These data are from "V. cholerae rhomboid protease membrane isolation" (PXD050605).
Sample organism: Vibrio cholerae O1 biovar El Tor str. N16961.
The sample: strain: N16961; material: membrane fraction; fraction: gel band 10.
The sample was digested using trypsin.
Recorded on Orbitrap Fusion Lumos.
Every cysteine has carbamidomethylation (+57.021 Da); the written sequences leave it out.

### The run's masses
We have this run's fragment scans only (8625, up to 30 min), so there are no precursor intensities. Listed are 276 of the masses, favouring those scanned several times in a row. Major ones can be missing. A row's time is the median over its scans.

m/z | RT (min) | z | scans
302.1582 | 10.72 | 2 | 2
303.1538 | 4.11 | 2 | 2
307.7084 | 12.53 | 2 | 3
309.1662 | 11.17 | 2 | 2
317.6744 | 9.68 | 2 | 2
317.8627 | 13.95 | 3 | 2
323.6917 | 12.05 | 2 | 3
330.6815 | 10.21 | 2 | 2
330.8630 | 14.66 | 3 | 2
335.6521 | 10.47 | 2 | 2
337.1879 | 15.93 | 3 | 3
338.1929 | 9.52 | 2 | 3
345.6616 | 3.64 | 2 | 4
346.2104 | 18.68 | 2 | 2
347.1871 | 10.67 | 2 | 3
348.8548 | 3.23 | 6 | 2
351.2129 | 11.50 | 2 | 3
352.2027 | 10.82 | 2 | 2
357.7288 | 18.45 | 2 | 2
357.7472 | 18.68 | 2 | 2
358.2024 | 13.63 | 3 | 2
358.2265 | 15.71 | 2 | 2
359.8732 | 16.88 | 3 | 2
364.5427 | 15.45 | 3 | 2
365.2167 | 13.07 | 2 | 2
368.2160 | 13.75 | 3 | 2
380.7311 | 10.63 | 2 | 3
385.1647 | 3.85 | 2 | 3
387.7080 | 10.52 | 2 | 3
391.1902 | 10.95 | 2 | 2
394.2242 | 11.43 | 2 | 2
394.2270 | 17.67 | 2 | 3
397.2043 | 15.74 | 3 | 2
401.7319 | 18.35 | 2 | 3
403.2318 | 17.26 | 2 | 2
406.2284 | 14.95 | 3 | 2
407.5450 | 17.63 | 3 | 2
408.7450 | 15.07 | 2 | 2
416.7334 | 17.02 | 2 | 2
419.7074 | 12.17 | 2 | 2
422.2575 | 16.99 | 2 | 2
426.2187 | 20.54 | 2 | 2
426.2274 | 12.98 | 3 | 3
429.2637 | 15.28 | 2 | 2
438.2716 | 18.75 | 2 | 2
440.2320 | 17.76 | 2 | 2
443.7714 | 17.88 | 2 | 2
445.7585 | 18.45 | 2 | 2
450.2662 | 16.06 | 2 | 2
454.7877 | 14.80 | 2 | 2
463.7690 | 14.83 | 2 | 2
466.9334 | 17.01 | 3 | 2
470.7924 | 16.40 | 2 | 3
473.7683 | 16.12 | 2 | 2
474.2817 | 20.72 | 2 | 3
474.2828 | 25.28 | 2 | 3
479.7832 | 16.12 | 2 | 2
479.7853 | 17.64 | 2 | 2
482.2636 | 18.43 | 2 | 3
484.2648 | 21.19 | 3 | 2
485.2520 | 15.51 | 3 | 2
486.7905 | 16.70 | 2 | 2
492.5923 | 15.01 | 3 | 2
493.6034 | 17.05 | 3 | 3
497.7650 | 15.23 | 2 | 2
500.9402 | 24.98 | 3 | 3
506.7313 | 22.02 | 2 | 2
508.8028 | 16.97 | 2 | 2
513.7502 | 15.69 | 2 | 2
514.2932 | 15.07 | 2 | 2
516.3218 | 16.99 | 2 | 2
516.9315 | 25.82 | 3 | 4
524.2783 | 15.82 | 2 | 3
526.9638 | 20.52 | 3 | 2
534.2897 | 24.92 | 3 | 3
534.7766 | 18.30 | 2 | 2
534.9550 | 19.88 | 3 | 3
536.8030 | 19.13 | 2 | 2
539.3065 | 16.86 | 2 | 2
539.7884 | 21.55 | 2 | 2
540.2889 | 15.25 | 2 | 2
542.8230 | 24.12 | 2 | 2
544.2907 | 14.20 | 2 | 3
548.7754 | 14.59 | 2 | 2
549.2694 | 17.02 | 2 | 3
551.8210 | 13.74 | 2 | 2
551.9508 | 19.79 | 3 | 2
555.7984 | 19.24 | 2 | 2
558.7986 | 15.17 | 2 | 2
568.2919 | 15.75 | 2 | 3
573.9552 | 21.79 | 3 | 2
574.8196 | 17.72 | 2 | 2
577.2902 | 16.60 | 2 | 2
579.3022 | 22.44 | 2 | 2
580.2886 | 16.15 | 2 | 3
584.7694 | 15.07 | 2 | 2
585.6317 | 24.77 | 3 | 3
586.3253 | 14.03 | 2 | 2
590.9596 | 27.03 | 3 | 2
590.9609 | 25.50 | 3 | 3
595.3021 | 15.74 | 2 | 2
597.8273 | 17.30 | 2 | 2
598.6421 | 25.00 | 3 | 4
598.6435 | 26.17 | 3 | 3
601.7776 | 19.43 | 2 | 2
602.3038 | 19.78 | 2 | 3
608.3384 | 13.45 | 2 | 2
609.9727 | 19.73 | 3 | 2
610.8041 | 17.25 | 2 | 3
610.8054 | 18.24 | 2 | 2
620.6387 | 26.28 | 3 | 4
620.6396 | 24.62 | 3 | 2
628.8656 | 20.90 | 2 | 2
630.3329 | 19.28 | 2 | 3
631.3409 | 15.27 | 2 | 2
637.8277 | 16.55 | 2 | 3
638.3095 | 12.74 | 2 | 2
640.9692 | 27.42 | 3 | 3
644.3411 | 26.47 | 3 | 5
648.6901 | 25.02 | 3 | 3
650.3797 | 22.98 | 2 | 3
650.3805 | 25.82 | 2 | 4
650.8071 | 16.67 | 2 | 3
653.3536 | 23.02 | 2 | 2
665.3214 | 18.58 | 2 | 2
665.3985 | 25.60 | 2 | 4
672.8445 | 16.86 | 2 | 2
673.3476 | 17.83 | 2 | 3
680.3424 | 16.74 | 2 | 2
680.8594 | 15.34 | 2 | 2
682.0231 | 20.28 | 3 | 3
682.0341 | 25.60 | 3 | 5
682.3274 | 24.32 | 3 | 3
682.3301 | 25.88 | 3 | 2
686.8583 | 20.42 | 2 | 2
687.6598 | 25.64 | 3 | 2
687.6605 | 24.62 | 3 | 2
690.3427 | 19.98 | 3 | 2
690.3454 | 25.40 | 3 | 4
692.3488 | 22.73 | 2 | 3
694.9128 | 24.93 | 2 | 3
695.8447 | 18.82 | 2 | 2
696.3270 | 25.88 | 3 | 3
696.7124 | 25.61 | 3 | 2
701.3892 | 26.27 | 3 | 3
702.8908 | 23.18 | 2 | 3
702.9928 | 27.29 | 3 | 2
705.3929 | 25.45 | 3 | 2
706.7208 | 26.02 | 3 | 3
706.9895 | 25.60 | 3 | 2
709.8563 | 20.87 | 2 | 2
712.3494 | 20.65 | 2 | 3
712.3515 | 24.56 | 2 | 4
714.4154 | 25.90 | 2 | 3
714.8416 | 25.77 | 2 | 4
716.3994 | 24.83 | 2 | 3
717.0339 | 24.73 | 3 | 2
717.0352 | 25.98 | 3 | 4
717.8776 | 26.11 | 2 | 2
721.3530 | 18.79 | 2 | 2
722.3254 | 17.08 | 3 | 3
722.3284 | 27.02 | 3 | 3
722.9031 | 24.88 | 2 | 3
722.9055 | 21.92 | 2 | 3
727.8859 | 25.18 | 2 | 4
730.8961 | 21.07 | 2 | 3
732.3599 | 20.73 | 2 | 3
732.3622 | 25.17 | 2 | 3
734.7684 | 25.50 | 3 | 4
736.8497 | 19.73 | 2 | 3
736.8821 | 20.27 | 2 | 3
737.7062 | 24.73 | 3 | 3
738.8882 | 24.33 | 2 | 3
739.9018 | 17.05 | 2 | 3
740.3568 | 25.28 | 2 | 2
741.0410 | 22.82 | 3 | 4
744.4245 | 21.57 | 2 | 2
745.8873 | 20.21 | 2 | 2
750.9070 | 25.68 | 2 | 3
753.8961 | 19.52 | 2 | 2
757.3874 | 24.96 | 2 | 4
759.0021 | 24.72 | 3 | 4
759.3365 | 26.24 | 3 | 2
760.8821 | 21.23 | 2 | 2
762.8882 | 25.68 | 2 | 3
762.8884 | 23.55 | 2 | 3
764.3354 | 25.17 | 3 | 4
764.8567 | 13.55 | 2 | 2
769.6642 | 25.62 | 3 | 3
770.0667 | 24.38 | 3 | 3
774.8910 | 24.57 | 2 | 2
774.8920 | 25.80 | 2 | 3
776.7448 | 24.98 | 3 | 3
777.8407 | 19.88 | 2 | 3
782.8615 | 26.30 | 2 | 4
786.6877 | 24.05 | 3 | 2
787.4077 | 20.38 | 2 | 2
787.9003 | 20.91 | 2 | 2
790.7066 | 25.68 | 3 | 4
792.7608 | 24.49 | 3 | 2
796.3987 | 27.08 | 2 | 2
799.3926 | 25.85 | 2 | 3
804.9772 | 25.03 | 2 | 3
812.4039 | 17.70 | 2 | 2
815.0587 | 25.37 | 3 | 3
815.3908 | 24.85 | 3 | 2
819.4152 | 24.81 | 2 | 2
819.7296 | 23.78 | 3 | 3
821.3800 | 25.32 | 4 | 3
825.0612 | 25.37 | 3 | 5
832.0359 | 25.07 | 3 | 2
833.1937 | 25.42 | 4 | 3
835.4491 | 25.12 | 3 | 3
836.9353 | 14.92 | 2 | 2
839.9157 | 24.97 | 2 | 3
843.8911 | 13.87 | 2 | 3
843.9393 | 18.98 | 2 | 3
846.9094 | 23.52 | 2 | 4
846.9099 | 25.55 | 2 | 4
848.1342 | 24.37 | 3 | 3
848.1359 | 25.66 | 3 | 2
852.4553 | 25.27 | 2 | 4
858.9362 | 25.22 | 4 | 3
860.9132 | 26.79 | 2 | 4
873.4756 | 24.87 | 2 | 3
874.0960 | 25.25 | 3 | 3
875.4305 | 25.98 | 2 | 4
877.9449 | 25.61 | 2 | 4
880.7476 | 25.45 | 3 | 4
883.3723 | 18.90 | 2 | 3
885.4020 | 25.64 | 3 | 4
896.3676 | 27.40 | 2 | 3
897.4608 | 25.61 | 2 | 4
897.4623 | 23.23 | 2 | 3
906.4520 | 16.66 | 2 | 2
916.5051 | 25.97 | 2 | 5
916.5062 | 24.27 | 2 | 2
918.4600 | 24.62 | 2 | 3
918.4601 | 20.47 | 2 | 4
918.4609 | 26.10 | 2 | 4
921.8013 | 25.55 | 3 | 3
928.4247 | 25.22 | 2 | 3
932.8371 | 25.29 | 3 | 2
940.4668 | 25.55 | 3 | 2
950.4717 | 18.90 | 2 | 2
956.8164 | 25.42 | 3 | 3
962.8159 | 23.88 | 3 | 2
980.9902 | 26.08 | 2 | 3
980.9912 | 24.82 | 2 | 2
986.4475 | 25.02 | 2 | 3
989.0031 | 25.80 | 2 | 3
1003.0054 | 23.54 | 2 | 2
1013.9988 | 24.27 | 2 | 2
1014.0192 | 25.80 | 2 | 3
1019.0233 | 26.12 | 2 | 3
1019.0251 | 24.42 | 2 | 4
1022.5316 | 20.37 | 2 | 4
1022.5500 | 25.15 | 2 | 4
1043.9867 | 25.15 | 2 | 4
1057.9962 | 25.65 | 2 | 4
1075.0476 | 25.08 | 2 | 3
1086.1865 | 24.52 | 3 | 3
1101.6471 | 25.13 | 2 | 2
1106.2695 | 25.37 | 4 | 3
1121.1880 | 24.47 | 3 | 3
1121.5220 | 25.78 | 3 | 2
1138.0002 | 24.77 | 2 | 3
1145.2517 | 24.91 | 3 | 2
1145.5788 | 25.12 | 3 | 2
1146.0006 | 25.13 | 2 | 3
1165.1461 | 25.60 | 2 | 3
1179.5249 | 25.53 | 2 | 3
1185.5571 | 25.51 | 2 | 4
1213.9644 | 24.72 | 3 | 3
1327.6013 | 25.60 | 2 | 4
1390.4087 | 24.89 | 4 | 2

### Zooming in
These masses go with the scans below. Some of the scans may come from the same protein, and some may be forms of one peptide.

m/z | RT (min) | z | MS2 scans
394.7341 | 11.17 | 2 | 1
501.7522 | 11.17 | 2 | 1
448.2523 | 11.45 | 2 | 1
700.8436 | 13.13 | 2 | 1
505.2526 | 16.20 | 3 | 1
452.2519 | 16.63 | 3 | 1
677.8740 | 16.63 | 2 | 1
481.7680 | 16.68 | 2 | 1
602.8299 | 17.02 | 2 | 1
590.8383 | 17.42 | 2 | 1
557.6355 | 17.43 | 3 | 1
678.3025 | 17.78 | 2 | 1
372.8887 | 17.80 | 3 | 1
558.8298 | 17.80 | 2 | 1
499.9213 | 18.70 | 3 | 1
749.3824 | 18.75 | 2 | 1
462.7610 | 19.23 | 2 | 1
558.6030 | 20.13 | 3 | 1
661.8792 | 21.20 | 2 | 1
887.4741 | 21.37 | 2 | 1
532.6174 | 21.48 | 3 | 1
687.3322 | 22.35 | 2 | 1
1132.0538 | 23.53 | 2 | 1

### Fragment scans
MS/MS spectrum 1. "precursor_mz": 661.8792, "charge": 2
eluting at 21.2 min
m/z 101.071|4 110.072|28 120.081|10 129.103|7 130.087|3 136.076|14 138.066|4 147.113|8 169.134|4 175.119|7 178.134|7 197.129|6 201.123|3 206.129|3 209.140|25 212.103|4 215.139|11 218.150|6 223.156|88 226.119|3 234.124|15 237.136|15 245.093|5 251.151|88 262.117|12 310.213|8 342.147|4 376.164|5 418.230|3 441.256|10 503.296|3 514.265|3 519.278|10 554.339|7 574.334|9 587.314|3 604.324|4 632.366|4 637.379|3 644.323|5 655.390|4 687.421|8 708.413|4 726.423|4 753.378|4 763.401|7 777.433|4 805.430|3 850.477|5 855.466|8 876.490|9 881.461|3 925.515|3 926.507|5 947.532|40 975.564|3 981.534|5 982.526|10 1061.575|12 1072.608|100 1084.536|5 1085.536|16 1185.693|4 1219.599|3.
Assignment: HLPVLMITAEAK, confident, 99%
Peak labels: 147.113 [y1], 218.150 [y2], 418.230 [y4], 519.278 [y5], 632.366 [y6], 763.401 [y7], 876.490 [y8], 975.564 [y9], 1072.608 [y10], 1185.693 [y11], 251.151 [b2], 129.103 [y1-H2O], 130.087 [y1-NH3], 201.123 [y2-NH3], 223.156 [a2], 169.134 [internal PV-CO], 197.129 [internal PV], 215.139 [internal IT], 310.213 [internal LPV], 441.256 [internal PVLM], 554.339 [internal PVLMI], 655.390 [internal PVLMIT], 110.072 [imm. H]

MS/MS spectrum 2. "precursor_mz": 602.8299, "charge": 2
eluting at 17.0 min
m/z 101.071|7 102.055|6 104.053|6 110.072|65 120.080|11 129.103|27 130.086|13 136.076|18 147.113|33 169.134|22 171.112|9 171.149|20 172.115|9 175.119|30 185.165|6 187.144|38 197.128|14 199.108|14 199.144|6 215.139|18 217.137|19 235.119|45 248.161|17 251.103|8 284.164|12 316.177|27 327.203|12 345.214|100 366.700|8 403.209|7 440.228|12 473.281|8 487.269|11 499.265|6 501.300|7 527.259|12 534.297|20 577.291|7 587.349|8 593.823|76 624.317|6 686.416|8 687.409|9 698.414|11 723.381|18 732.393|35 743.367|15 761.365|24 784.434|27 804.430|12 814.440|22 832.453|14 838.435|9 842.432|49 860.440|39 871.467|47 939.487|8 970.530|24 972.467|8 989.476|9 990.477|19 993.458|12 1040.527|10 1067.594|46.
Assignment: HPVSPWGVPTK, confident, 99%
Peak labels: 147.113 [y1], 248.161 [y2], 345.214 [y3], 501.300 [y5], 784.434 [y7], 871.467 [y8], 970.530 [y9], 1067.594 [y10], 534.297 [y10^2+], 235.119 [b2], 761.365 [b7], 860.440 [b8], 129.103 [y1-H2O], 130.086 [y1-NH3], 327.203 [y3-H2O], 316.177 [b3-H2O], 403.209 [b4-H2O], 743.367 [b7-H2O], 842.432 [b8-H2O], 939.487 [b9-H2O], 1040.527 [b10-H2O], 593.823 [parent-H2O^2+], 169.134 [internal PV-CO], 171.112 [internal PT-CO], 197.128 [internal PV], 199.108 [internal PT], 440.228 [internal PWGV], 624.317 [internal PVSPWG], 110.072 [imm. H]

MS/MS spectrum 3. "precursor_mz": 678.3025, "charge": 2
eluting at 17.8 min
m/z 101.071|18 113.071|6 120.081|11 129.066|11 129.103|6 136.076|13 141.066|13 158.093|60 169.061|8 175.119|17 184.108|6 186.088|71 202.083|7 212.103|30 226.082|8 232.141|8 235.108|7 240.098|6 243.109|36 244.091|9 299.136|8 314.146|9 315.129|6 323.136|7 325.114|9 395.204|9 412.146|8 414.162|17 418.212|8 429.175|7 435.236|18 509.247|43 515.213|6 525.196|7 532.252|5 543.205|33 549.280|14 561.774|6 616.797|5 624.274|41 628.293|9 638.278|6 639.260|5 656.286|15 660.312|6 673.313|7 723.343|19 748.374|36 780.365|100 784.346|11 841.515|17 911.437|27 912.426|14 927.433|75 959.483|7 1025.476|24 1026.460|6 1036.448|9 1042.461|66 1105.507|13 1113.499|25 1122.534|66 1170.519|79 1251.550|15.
Assignment: NAGADFGVDNYGR, confident, 99%
Peak labels: 175.119 [y1], 232.141 [y2], 395.204 [y3], 509.247 [y4], 624.274 [y5], 723.343 [y6], 780.365 [y7], 927.433 [y8], 1042.461 [y9], 1113.499 [y10], 1170.519 [y11], 186.088 [b2], 243.109 [b3], 314.146 [b4], 429.175 [b5], 169.061 [b2-NH3], 226.082 [b3-NH3], 412.146 [b5-NH3], 158.093 [a2], 101.071 [internal AG-CO], 129.066 [internal AG], 244.091 [internal GAD], 315.129 [internal AGAD], 120.081 [imm. F], 136.076 [imm. Y]

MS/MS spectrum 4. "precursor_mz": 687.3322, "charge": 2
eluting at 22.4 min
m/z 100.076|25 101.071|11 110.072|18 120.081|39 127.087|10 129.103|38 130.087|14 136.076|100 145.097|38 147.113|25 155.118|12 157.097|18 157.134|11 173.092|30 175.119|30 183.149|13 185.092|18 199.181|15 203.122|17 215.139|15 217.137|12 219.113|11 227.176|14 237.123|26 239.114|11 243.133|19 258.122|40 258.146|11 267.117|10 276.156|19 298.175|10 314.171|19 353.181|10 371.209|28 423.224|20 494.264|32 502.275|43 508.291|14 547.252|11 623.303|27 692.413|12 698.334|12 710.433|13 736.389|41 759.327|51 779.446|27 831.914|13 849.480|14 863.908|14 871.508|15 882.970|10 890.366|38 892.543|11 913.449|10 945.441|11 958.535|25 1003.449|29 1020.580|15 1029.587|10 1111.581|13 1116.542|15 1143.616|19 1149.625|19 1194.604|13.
Assignment: AWLIMPDDEAGR, confident, 99%
Peak labels: 175.119 [y1], 547.252 [y5], 759.327 [y7], 890.366 [y8], 1003.449 [y9], 1116.542 [y10], 258.122 [b2], 371.209 [b3]
Probably mixed in: ATYTQTHM(+15.99)DFIIEAFEK (3+, m/z 687.66): 147.113 [y1], 173.092 [b2], 276.156 [y2], 423.224 [y3], 494.264 [y4], 623.303 [y5], 736.389 [y6]

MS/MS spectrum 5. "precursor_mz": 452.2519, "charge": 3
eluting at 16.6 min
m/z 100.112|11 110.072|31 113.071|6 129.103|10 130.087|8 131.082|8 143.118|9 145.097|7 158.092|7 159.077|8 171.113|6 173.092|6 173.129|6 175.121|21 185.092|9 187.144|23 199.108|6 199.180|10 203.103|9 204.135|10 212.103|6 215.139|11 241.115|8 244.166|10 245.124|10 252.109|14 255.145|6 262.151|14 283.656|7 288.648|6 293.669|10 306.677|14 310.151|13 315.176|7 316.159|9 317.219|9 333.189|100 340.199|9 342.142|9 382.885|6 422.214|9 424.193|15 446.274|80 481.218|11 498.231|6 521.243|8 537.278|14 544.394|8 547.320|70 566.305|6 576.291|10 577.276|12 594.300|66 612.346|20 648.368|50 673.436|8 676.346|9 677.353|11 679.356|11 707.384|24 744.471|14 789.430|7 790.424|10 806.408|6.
Assignment: TAHNLGITTIASR, confident, 99%
Peak labels: 175.121 [y1], 262.151 [y2], 333.189 [y3], 446.274 [y4], 547.320 [y5], 648.368 [y6], 173.092 [b2], 310.151 [b3], 424.193 [b4], 537.278 [b5], 594.300 [b6], 707.384 [b7], 158.092 [y1-NH3], 245.124 [y2-NH3], 315.176 [y3-H2O], 316.159 [y3-NH3], 576.291 [b6-H2O], 577.276 [b6-NH3], 288.648 [b6-H2O^2+], 790.424 [b8-H2O], 145.097 [a2], 566.305 [a6], 131.082 [internal AS-CO], 143.118 [internal LG-CO], 159.077 [internal AS], 171.113 [internal LG], 185.092 [internal TT-H2O], 187.144 [internal IT-CO], 203.103 [internal TT], 215.139 [internal IT], 252.109 [internal HN], 422.214 [internal HNLG], 110.072 [imm. H]

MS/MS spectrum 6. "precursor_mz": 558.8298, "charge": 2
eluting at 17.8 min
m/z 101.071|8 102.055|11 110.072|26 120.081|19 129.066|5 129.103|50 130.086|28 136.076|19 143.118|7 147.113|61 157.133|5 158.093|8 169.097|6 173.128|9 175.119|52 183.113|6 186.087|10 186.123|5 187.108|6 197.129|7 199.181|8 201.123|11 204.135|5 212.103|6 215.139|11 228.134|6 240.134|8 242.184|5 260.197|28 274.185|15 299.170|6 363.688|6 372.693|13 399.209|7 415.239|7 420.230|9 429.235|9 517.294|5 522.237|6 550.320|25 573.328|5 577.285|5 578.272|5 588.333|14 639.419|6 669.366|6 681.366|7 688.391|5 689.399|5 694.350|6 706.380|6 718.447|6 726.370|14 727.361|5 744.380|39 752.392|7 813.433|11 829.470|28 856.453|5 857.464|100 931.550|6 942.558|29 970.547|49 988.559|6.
Assignment: NQRPFTLIK, fairly confident, 95%
Peak labels: 147.113 [y1], 260.197 [y2], 718.447 [y6], 399.209 [b3], 744.380 [b6], 372.693 [b6^2+], 857.464 [b7], 429.235 [b7^2+], 970.547 [b8], 129.103 [y1-H2O], 130.086 [y1-NH3], 242.184 [y2-H2O], 726.370 [b6-H2O], 363.688 [b6-H2O^2+], 420.230 [b7-H2O^2+], 829.470 [a7], 942.558 [a8], 550.320 [parent-NH3^2+], 197.129 [internal TL-H2O], 215.139 [internal TL], 101.071 [imm. Q], 120.081 [imm. F]

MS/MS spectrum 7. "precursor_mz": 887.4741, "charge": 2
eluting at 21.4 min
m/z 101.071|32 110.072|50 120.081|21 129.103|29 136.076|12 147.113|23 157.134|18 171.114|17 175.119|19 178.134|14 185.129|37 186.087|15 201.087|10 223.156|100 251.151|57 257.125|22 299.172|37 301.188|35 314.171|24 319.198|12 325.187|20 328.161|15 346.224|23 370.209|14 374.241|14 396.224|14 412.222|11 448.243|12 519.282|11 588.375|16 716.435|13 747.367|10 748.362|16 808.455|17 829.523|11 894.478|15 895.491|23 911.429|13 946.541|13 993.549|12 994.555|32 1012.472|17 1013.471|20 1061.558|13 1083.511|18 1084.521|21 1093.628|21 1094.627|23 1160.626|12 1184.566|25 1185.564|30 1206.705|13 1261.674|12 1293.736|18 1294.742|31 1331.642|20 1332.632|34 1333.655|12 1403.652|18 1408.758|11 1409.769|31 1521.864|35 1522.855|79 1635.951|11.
Assignment: LAELDQQM(+15.99)IQTLNLK, fairly confident, 90%
Peak labels: 147.113 [y1], 374.241 [y3], 588.375 [y5], 716.435 [y6], 829.523 [y7], 185.129 [b2], 314.171 [b3], 129.103 [y1-H2O], 157.134 [a2], 101.071 [imm. Q]
Probably mixed in: LGQAAFTATYNNAETAK (2+, m/z 885.94): 171.114 [b2], 299.172 [b3], 319.198 [y3], 370.209 [b4], 448.243 [y4], 519.282 [y5], 747.367 [y7]

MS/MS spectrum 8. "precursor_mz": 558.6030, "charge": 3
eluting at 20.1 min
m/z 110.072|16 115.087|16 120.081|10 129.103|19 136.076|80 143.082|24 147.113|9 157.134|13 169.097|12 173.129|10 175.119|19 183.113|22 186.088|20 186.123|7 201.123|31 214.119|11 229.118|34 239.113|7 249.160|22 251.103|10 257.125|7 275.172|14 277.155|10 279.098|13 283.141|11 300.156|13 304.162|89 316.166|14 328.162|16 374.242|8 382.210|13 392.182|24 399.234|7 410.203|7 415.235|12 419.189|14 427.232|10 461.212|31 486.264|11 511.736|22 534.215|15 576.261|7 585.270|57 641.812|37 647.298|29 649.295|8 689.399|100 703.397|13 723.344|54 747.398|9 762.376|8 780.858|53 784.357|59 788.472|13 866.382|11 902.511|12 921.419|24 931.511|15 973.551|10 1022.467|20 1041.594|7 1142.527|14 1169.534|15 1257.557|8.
Assignment: LDYLFTHHLDDER, confident, 99%
Peak labels: 175.119 [y1], 304.162 [y2], 419.189 [y3], 534.215 [y4], 647.298 [y5], 784.357 [y6], 921.419 [y7], 461.212 [y7^2+], 1022.467 [y8], 511.736 [y8^2+], 1169.534 [y9], 585.270 [y9^2+], 641.812 [y10^2+], 723.344 [y11^2+], 780.858 [y12^2+], 229.118 [b2], 392.182 [b3], 576.261 [y9-H2O^2+], 201.123 [a2], 239.113 [internal TH], 249.160 [internal YL-CO], 251.103 [internal DY-CO], 277.155 [internal YL], 279.098 [internal DY], 110.072 [imm. H], 120.081 [imm. F], 136.076 [imm. Y]

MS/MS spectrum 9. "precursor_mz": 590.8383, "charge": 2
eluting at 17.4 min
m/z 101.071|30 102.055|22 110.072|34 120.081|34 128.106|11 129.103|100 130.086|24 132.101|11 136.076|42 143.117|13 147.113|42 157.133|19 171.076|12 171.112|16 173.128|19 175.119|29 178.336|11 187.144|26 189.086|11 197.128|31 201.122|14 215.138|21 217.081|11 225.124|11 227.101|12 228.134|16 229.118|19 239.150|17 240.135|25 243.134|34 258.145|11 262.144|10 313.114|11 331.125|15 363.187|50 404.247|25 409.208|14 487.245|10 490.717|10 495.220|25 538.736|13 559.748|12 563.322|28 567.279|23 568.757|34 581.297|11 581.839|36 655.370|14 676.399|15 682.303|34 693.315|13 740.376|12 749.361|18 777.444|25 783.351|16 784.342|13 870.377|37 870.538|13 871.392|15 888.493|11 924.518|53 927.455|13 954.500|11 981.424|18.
Assignment: QKFTLTSISR, confident, 99%
Peak labels: 175.119 [y1], 563.322 [y5], 676.399 [y6], 777.444 [y7], 924.518 [y8], 239.150 [b2-H2O], 240.135 [b2-NH3], 101.071 [a1], 581.839 [parent-H2O^2+], 120.081 [imm. F]

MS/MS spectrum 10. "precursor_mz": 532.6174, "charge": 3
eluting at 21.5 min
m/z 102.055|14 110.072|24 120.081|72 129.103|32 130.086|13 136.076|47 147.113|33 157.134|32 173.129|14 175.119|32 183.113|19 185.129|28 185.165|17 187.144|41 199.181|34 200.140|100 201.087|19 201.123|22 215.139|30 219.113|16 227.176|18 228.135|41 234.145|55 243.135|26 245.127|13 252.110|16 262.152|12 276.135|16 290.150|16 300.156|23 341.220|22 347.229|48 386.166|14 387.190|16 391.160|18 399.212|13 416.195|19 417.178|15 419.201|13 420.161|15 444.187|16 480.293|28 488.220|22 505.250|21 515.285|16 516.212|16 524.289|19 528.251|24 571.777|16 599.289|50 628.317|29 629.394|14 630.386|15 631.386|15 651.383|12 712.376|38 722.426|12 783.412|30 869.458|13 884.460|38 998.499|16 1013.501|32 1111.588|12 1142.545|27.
Assignment: NLILEETALAEHSR, confident, 99%
Peak labels: 175.119 [y1], 262.152 [y2], 399.212 [y3], 528.251 [y4], 599.289 [y5], 783.412 [y7], 1013.501 [y9], 1142.545 [y10], 571.777 [y10^2+], 628.317 [y11^2+], 228.135 [b2], 341.220 [b3], 245.127 [y2-NH3], 200.140 [a2], 102.055 [imm. E], 110.072 [imm. H]

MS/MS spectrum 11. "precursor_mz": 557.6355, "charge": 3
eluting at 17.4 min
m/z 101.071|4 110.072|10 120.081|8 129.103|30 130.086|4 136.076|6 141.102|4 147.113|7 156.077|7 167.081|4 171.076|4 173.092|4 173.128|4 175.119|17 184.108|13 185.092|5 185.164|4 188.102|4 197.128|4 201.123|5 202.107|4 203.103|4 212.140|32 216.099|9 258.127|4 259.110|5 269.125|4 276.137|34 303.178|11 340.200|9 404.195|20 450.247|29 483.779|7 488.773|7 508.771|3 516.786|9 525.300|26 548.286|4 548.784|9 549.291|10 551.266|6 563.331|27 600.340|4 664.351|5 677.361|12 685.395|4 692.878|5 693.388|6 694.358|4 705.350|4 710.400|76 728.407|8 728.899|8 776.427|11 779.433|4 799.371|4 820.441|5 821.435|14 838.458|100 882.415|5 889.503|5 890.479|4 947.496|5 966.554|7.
Assignment: NTASVATHLVGASSVTR, fairly confident, 90%
Peak labels: 175.119 [y1], 549.291 [y5], 677.361 [y7], 776.427 [y8], 889.503 [y9], 692.878 [y14^2+], 728.407 [y15^2+], 216.099 [b2], 269.125 [b3-H2O], 488.773 [b10-H2O^2+], 188.102 [a2], 110.072 [imm. H]
Probably mixed in: M(+15.99)KQFIFGAR (2+, m/z 557.30): 276.137 [b2], 303.178 [y3], 404.195 [b3], 450.247 [y4], 551.266 [b4], 563.331 [y5], 664.351 [b5], 710.400 [y6], 838.458 [y7], 966.554 [y8]

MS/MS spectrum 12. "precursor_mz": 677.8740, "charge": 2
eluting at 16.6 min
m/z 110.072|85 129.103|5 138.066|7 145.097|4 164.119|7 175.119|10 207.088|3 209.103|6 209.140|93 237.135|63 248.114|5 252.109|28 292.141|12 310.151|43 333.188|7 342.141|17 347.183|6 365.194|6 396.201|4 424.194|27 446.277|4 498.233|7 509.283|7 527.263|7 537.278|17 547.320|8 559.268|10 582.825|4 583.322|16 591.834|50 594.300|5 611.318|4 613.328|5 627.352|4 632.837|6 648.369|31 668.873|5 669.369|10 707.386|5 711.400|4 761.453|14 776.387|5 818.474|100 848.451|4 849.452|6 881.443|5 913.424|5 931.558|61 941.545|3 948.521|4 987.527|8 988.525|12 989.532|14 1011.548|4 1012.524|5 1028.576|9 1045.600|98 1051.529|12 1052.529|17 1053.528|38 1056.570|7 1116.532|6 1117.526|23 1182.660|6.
The same neutral mass as scan 5, at another charge and at about the same time. The peaks in common include that scan's b5, b6, b7, y1, y3, y4, y5 and y6.
Assignment: TAHNLGITTIASR, confident, 99%
Peak labels: 175.119 [y1], 333.188 [y3], 446.277 [y4], 547.320 [y5], 648.369 [y6], 761.453 [y7], 818.474 [y8], 931.558 [y9], 1045.600 [y10], 1182.660 [y11], 591.834 [y11^2+], 627.352 [y12^2+], 310.151 [b3], 424.194 [b4], 537.278 [b5], 594.300 [b6], 707.386 [b7], 1028.576 [y10-NH3], 582.825 [y11-H2O^2+], 583.322 [y11-NH3^2+], 292.141 [b3-H2O], 145.097 [a2], 396.201 [a4], 509.283 [a5], 668.873 [parent-H2O^2+], 669.369 [parent-NH3^2+], 209.103 [internal AH], 252.109 [internal HN], 365.194 [internal HNL], 110.072 [imm. H]

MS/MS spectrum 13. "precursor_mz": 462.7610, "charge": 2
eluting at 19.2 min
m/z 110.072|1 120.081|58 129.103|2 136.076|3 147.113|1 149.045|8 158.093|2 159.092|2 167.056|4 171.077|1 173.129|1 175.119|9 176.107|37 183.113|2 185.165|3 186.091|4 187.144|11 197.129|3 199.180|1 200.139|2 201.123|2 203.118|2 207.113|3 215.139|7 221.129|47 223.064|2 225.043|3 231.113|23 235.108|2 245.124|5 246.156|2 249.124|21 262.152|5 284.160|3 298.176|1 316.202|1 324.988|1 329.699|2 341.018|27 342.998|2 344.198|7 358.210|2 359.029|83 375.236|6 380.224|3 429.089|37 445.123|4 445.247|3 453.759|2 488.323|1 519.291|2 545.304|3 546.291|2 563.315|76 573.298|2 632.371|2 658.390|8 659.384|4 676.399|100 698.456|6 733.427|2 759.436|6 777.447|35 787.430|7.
Compared with scan 9, this peptide measures about 256.15 Da lighter. Shared peaks include that scan's y1, y5, y6 and y7.
Assignment: FTLTSISR, confident, 99%
Peak labels: 175.119 [y1], 262.152 [y2], 375.236 [y3], 563.315 [y5], 676.399 [y6], 777.447 [y7], 249.124 [b2], 158.093 [y1-NH3], 245.124 [y2-NH3], 358.210 [y3-NH3], 545.304 [y5-H2O], 546.291 [y5-NH3], 658.390 [y6-H2O], 329.699 [y6-H2O^2+], 759.436 [y7-H2O], 380.224 [y7-H2O^2+], 231.113 [b2-H2O], 344.198 [b3-H2O], 445.247 [b4-H2O], 221.129 [a2], 453.759 [parent-H2O^2+], 173.129 [internal SI-CO], 183.113 [internal SI-H2O], 187.144 [internal TL-CO], 197.129 [internal TL-H2O], 201.123 [internal SI], 215.139 [internal TL], 120.081 [imm. F]

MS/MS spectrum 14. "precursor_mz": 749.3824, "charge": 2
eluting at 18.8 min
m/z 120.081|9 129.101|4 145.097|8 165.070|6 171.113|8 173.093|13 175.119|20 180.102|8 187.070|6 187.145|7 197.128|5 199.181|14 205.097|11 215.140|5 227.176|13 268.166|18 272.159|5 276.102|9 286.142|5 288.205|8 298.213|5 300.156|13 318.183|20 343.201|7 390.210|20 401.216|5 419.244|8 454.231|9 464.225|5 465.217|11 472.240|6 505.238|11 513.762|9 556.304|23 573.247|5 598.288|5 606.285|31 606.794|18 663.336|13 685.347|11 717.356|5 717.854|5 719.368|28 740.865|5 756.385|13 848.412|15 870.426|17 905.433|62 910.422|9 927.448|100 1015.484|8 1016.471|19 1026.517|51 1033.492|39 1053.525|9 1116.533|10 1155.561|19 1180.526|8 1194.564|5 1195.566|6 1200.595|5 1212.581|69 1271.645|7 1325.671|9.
Assignment: ATIGEVGNAEHMLR, fairly confident, 90%
Peak labels: 175.119 [y1], 288.205 [y2], 419.244 [y3], 556.304 [y4], 685.347 [y5], 756.385 [y6], 870.426 [y7], 927.448 [y8], 464.225 [y8^2+], 1026.517 [y9], 513.762 [y9^2+], 1155.561 [y10], 1212.581 [y11], 606.794 [y11^2+], 1325.671 [y12], 663.336 [y12^2+], 173.093 [b2], 343.201 [b4], 472.240 [b5], 910.422 [y8-NH3], 1194.564 [y11-H2O], 1195.566 [y11-NH3], 268.166 [b3-H2O], 454.231 [b5-H2O], 145.097 [a2], 740.865 [parent-NH3^2+], 171.113 [internal IG], 187.070 [internal GE], 187.145 [internal TI-CO], 197.128 [internal TI-H2O], 215.140 [internal TI], 272.159 [internal TIG], 286.142 [internal GEV], 300.156 [internal IGE]

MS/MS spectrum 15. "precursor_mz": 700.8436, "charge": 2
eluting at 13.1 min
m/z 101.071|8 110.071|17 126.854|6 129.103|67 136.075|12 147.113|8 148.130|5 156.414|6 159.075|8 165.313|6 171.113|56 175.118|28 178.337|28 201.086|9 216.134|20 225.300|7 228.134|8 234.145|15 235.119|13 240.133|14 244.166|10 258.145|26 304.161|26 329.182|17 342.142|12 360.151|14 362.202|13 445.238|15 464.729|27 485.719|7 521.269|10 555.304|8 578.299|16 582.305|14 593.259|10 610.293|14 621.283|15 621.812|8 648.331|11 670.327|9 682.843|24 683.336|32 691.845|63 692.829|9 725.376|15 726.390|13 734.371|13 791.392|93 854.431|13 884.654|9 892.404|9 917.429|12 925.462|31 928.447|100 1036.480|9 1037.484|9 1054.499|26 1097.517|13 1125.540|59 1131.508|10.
Assignment: TGSNIHGLSTEER, confident, 99%
Peak labels: 175.118 [y1], 304.161 [y2], 621.283 [y5], 734.371 [y6], 791.392 [y7], 928.447 [y8], 464.729 [y8^2+], 521.269 [y9^2+], 578.299 [y10^2+], 621.812 [y11^2+], 159.075 [b2], 360.151 [b4], 610.293 [b6], 1097.517 [b11], 342.142 [b4-H2O], 593.259 [b6-NH3], 691.845 [parent-H2O^2+], 171.113 [internal GL], 228.134 [internal NI], 240.133 [internal GLS-H2O], 258.145 [internal GLS], 110.071 [imm. H]

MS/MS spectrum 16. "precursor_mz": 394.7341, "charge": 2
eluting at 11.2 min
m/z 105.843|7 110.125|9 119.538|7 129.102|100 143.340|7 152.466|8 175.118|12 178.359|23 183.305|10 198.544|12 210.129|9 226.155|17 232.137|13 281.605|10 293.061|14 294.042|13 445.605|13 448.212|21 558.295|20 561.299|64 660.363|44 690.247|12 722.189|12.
Assignment: KVLSEGR, confident, 99%
Peak labels: 175.118 [y1], 232.137 [y2], 448.212 [y4], 561.299 [y5], 660.363 [y6]

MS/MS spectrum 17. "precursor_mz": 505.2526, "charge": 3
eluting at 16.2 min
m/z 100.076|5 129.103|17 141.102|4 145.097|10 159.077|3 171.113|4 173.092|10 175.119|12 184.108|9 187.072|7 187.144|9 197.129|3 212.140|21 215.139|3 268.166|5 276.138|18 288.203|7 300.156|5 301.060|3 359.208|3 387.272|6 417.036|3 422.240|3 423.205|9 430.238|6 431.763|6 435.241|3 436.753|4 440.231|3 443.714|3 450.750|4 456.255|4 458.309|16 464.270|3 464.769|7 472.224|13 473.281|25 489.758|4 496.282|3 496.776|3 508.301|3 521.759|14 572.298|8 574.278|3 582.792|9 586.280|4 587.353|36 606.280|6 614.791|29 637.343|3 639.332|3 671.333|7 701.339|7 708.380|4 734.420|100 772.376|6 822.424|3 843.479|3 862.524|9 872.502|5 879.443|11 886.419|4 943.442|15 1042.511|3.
Compared with scan 14, the neutral mass is about 15.99 Da heavier. Shared peaks include that scan's b2, y1 and y2. Moved by the same mass: that scan's y3 to 435.241, y4 to 572.298, y5 to 701.339, y6 to 772.376, y7 to 886.419.
Assignment: ATIGEVGNAEHM(+15.99)LR, confident, 99%
Peak labels: 175.119 [y1], 288.203 [y2], 435.241 [y3], 572.298 [y4], 701.339 [y5], 772.376 [y6], 886.419 [y7], 443.714 [y7^2+], 943.442 [y8], 472.224 [y8^2+], 1042.511 [y9], 521.759 [y9^2+], 586.280 [y10^2+], 614.791 [y11^2+], 671.333 [y12^2+], 173.092 [b2], 508.301 [y4-CH4SO], 637.343 [y5-CH4SO], 708.380 [y6-CH4SO], 822.424 [y7-CH4SO], 879.443 [y8-CH4SO], 489.758 [y9-CH4SO^2+], 582.792 [y11-CH4SO^2+], 606.280 [y11-NH3^2+], 639.332 [y12-CH4SO^2+], 268.166 [b3-H2O], 145.097 [a2], 300.156 [internal IGE]
Probably mixed in: M(+15.99)KFEAVLR (2+, m/z 505.28): 276.138 [b2], 387.272 [y3], 423.205 [b3], 458.309 [y4], 587.353 [y5], 734.420 [y6]

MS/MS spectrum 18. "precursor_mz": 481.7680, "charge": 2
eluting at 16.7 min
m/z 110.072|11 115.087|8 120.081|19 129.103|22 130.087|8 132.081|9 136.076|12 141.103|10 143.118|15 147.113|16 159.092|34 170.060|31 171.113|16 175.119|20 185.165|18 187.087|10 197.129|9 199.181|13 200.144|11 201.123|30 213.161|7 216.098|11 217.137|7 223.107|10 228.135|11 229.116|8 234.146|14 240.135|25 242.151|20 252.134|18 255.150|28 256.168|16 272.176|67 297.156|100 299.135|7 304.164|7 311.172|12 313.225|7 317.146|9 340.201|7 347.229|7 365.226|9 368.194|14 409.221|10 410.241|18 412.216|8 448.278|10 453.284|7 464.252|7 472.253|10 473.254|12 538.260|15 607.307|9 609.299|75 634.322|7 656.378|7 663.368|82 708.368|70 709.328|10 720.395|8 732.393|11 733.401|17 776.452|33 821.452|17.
Assignment: WISQTLSK, confident, 99%
Peak labels: 147.113 [y1], 234.146 [y2], 347.229 [y3], 448.278 [y4], 663.368 [y6], 776.452 [y7], 129.103 [y1-H2O], 130.087 [y1-NH3], 272.176 [a2], 473.254 [parent-NH3^2+], 299.135 [internal SQT-H2O], 317.146 [internal SQT], 159.092 [imm. W]
Probably mixed in: AAIVAEYAR (2+, m/z 482.27): 175.119 [y1], 256.168 [b3], 409.221 [y3], 538.260 [y4], 609.299 [y5], 708.368 [y6], 821.452 [y7]

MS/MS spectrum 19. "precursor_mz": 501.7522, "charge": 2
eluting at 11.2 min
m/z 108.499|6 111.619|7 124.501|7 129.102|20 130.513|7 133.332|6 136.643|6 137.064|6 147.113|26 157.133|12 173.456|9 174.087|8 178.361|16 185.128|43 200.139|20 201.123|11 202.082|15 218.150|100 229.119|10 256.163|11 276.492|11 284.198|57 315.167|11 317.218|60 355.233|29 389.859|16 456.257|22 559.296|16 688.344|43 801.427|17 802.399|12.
Assignment: NSLEQQQR, fairly confident, 90%
Peak labels: 559.296 [y4], 688.344 [y5], 801.427 [y6], 202.082 [b2], 315.167 [b3], 174.087 [a2]

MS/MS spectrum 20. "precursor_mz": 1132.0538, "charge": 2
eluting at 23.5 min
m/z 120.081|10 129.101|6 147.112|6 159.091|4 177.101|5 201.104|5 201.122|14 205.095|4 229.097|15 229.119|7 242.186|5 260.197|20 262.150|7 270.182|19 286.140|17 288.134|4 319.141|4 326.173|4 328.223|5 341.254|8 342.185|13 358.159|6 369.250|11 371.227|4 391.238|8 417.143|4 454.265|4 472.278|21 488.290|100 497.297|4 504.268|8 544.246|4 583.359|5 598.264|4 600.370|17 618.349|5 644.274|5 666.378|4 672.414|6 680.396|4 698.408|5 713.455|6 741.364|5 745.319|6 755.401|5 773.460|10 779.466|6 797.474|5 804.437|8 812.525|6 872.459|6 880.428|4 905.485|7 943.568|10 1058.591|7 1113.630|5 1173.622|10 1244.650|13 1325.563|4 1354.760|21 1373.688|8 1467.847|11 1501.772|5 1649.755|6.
Assignment: DLGFNNTQEADDGLTALPMLK, confident, 99%
Peak labels: 147.112 [y1], 260.197 [y2], 391.238 [y3], 488.290 [y4], 672.414 [y6], 773.460 [y7], 943.568 [y9], 1058.591 [y10], 1173.622 [y11], 1244.650 [y12], 1373.688 [y13], 1501.772 [y14], 229.119 [b2], 286.140 [b3], 129.101 [y1-H2O], 242.186 [y2-H2O], 644.274 [b6-NH3], 745.319 [b7-NH3], 201.122 [a2], 319.141 [internal GFN], 342.185 [internal LPM], 120.081 [imm. F]
Probably mixed in: VGLVVDTLIGQEEVVIKPLDK (2+, m/z 1132.66): 270.182 [b3], 369.250 [b4], 472.278 [y4], 600.370 [y5], 713.455 [y6], 797.474 [b8], 812.525 [y7], 1354.760 [y12], 1467.847 [y13]

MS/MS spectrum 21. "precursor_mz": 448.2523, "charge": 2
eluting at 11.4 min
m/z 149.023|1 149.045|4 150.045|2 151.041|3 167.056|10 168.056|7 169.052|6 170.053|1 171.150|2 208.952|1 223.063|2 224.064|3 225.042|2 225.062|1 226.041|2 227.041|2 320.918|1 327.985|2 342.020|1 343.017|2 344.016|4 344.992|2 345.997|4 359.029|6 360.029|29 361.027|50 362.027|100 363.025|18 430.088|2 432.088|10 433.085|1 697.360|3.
Assignment: VVNADLHK, tentative, 60%
Peak labels: 697.360 [y6], 171.150 [a2]

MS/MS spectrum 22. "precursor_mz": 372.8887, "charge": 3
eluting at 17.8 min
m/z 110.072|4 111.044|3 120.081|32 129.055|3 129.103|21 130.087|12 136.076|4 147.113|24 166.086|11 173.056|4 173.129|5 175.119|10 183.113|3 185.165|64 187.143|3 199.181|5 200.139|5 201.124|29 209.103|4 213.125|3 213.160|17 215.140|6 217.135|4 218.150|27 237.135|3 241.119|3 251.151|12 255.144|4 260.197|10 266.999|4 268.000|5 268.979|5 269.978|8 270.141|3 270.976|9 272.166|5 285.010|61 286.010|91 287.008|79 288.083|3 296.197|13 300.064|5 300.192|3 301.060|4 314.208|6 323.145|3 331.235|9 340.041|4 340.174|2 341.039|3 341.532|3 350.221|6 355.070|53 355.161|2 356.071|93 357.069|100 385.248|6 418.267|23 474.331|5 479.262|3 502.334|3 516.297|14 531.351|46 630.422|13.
Assignment: NQRPFTLIK, fairly confident, 90%
Peak labels: 147.113 [y1], 260.197 [y2], 187.143 [y3^2+], 474.331 [y4], 129.103 [y1-H2O], 130.087 [y1-NH3], 120.081 [imm. F]

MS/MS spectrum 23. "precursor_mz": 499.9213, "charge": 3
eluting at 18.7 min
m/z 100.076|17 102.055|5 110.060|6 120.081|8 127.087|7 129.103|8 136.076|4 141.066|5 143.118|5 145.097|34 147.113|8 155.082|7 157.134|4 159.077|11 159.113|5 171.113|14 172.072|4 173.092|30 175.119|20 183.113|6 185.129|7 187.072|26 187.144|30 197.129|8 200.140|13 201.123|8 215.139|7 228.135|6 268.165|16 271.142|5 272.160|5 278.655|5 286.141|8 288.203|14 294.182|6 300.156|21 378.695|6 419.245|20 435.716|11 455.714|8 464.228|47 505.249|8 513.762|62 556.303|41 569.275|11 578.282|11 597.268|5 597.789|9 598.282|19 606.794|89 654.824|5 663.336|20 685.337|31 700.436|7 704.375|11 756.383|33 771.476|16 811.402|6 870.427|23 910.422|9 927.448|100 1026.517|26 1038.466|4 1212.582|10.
The same neutral mass as scan 14, at another charge and at about the same time. The peaks in common include that scan's y7, y8, y8^2+, y9, y9^2+, y11, y11^2+ and y12^2+.
Assignment: ATIGEVGNAEHMLR, confident, 99%
Peak labels: 175.119 [y1], 288.203 [y2], 419.245 [y3], 556.303 [y4], 278.655 [y4^2+], 756.383 [y6], 378.695 [y6^2+], 870.427 [y7], 435.716 [y7^2+], 927.448 [y8], 464.228 [y8^2+], 1026.517 [y9], 513.762 [y9^2+], 578.282 [y10^2+], 1212.582 [y11], 606.794 [y11^2+], 663.336 [y12^2+], 173.092 [b2], 910.422 [y8-NH3], 455.714 [y8-NH3^2+], 505.249 [y9-NH3^2+], 569.275 [y10-H2O^2+], 597.789 [y11-H2O^2+], 598.282 [y11-NH3^2+], 654.824 [y12-NH3^2+], 155.082 [b2-H2O], 268.165 [b3-H2O], 597.268 [b12-NH3^2+], 145.097 [a2], 143.118 [internal IG-CO], 159.077 [internal GE-CO], 171.113 [internal IG], 172.072 [internal GN], 187.072 [internal GE], 187.144 [internal TI-CO], 197.129 [internal TI-H2O], 215.139 [internal TI], 271.142 [internal VGN], 272.160 [internal TIG], 286.141 [internal GEV], 300.156 [internal IGE], 102.055 [imm. E]

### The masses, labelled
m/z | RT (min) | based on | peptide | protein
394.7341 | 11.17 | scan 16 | KVLSEGR | rplB
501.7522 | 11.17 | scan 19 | NSLEQQQR | yhjK
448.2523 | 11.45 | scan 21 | VVNADLHK (uncertain) | rplB, if the peptide is right
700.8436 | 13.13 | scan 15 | TGSNIHGLSTEER | spoT
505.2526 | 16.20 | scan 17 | ATIGEVGNAEHM(+15.99)LR | rplB
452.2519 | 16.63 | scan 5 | TAHNLGITTIASR | yhjK
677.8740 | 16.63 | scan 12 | TAHNLGITTIASR | yhjK
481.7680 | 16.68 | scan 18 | WISQTLSK | yhjK
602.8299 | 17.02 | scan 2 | HPVSPWGVPTK | rplB
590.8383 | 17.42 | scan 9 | QKFTLTSISR | yhjK
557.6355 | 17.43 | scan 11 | NTASVATHLVGASSVTR | Galactosyl-transferase, putative (Q9KV93)
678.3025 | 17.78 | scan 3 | NAGADFGVDNYGR | yhjK
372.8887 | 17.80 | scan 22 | NQRPFTLIK | Galactosyl-transferase, putative (Q9KV93)
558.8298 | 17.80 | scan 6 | NQRPFTLIK | Galactosyl-transferase, putative (Q9KV93)
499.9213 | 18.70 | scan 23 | ATIGEVGNAEHMLR | rplB
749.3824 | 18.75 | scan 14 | ATIGEVGNAEHMLR | rplB
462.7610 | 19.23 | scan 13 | FTLTSISR | yhjK
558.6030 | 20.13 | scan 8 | LDYLFTHHLDDER | yhjK
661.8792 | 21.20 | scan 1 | HLPVLMITAEAK | VC_2065
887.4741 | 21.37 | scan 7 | LAELDQQM(+15.99)IQTLNLK | Galactosyl-transferase, putative (Q9KV93)
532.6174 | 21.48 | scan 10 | NLILEETALAEHSR | ftsL
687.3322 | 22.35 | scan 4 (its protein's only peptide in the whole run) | AWLIMPDDEAGR | Lytic murein transglycosylase, putative (Q9KQP2) (rests on one peptide)
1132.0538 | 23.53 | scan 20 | DLGFNNTQEADDGLTALPMLK | VC_2065

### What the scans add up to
- Scans 1 and 20: 2 peptides of Chemotaxis protein CheY-3 (VC_2065, Q9KQD5). These scans cover residues 30-50 and 83-94 of its 130 residues.
- Scans 2, 14, 16, 17 and 23: 3 peptides of Large ribosomal subunit protein uL2 (rplB, Q9KNY7). These scans cover residues 183-203 and 244-254 of its 274 residues. Scan 21 may belong here too.
- Scans 3, 5, 8, 9, 12, 13, 18 and 19: 7 peptides of GGDEF and EAL domain-containing protein (yhjK, A0A655Y9I9). These scans cover residues 42-49, 516-523, 556-568 and 586-621 of its 646 residues.
- Scans 6, 7, 11 and 22: 3 peptides of Galactosyl-transferase, putative (VC_0263, Q9KV93). These scans cover residues 46-54, 61-77 and 149-163 of its 184 residues.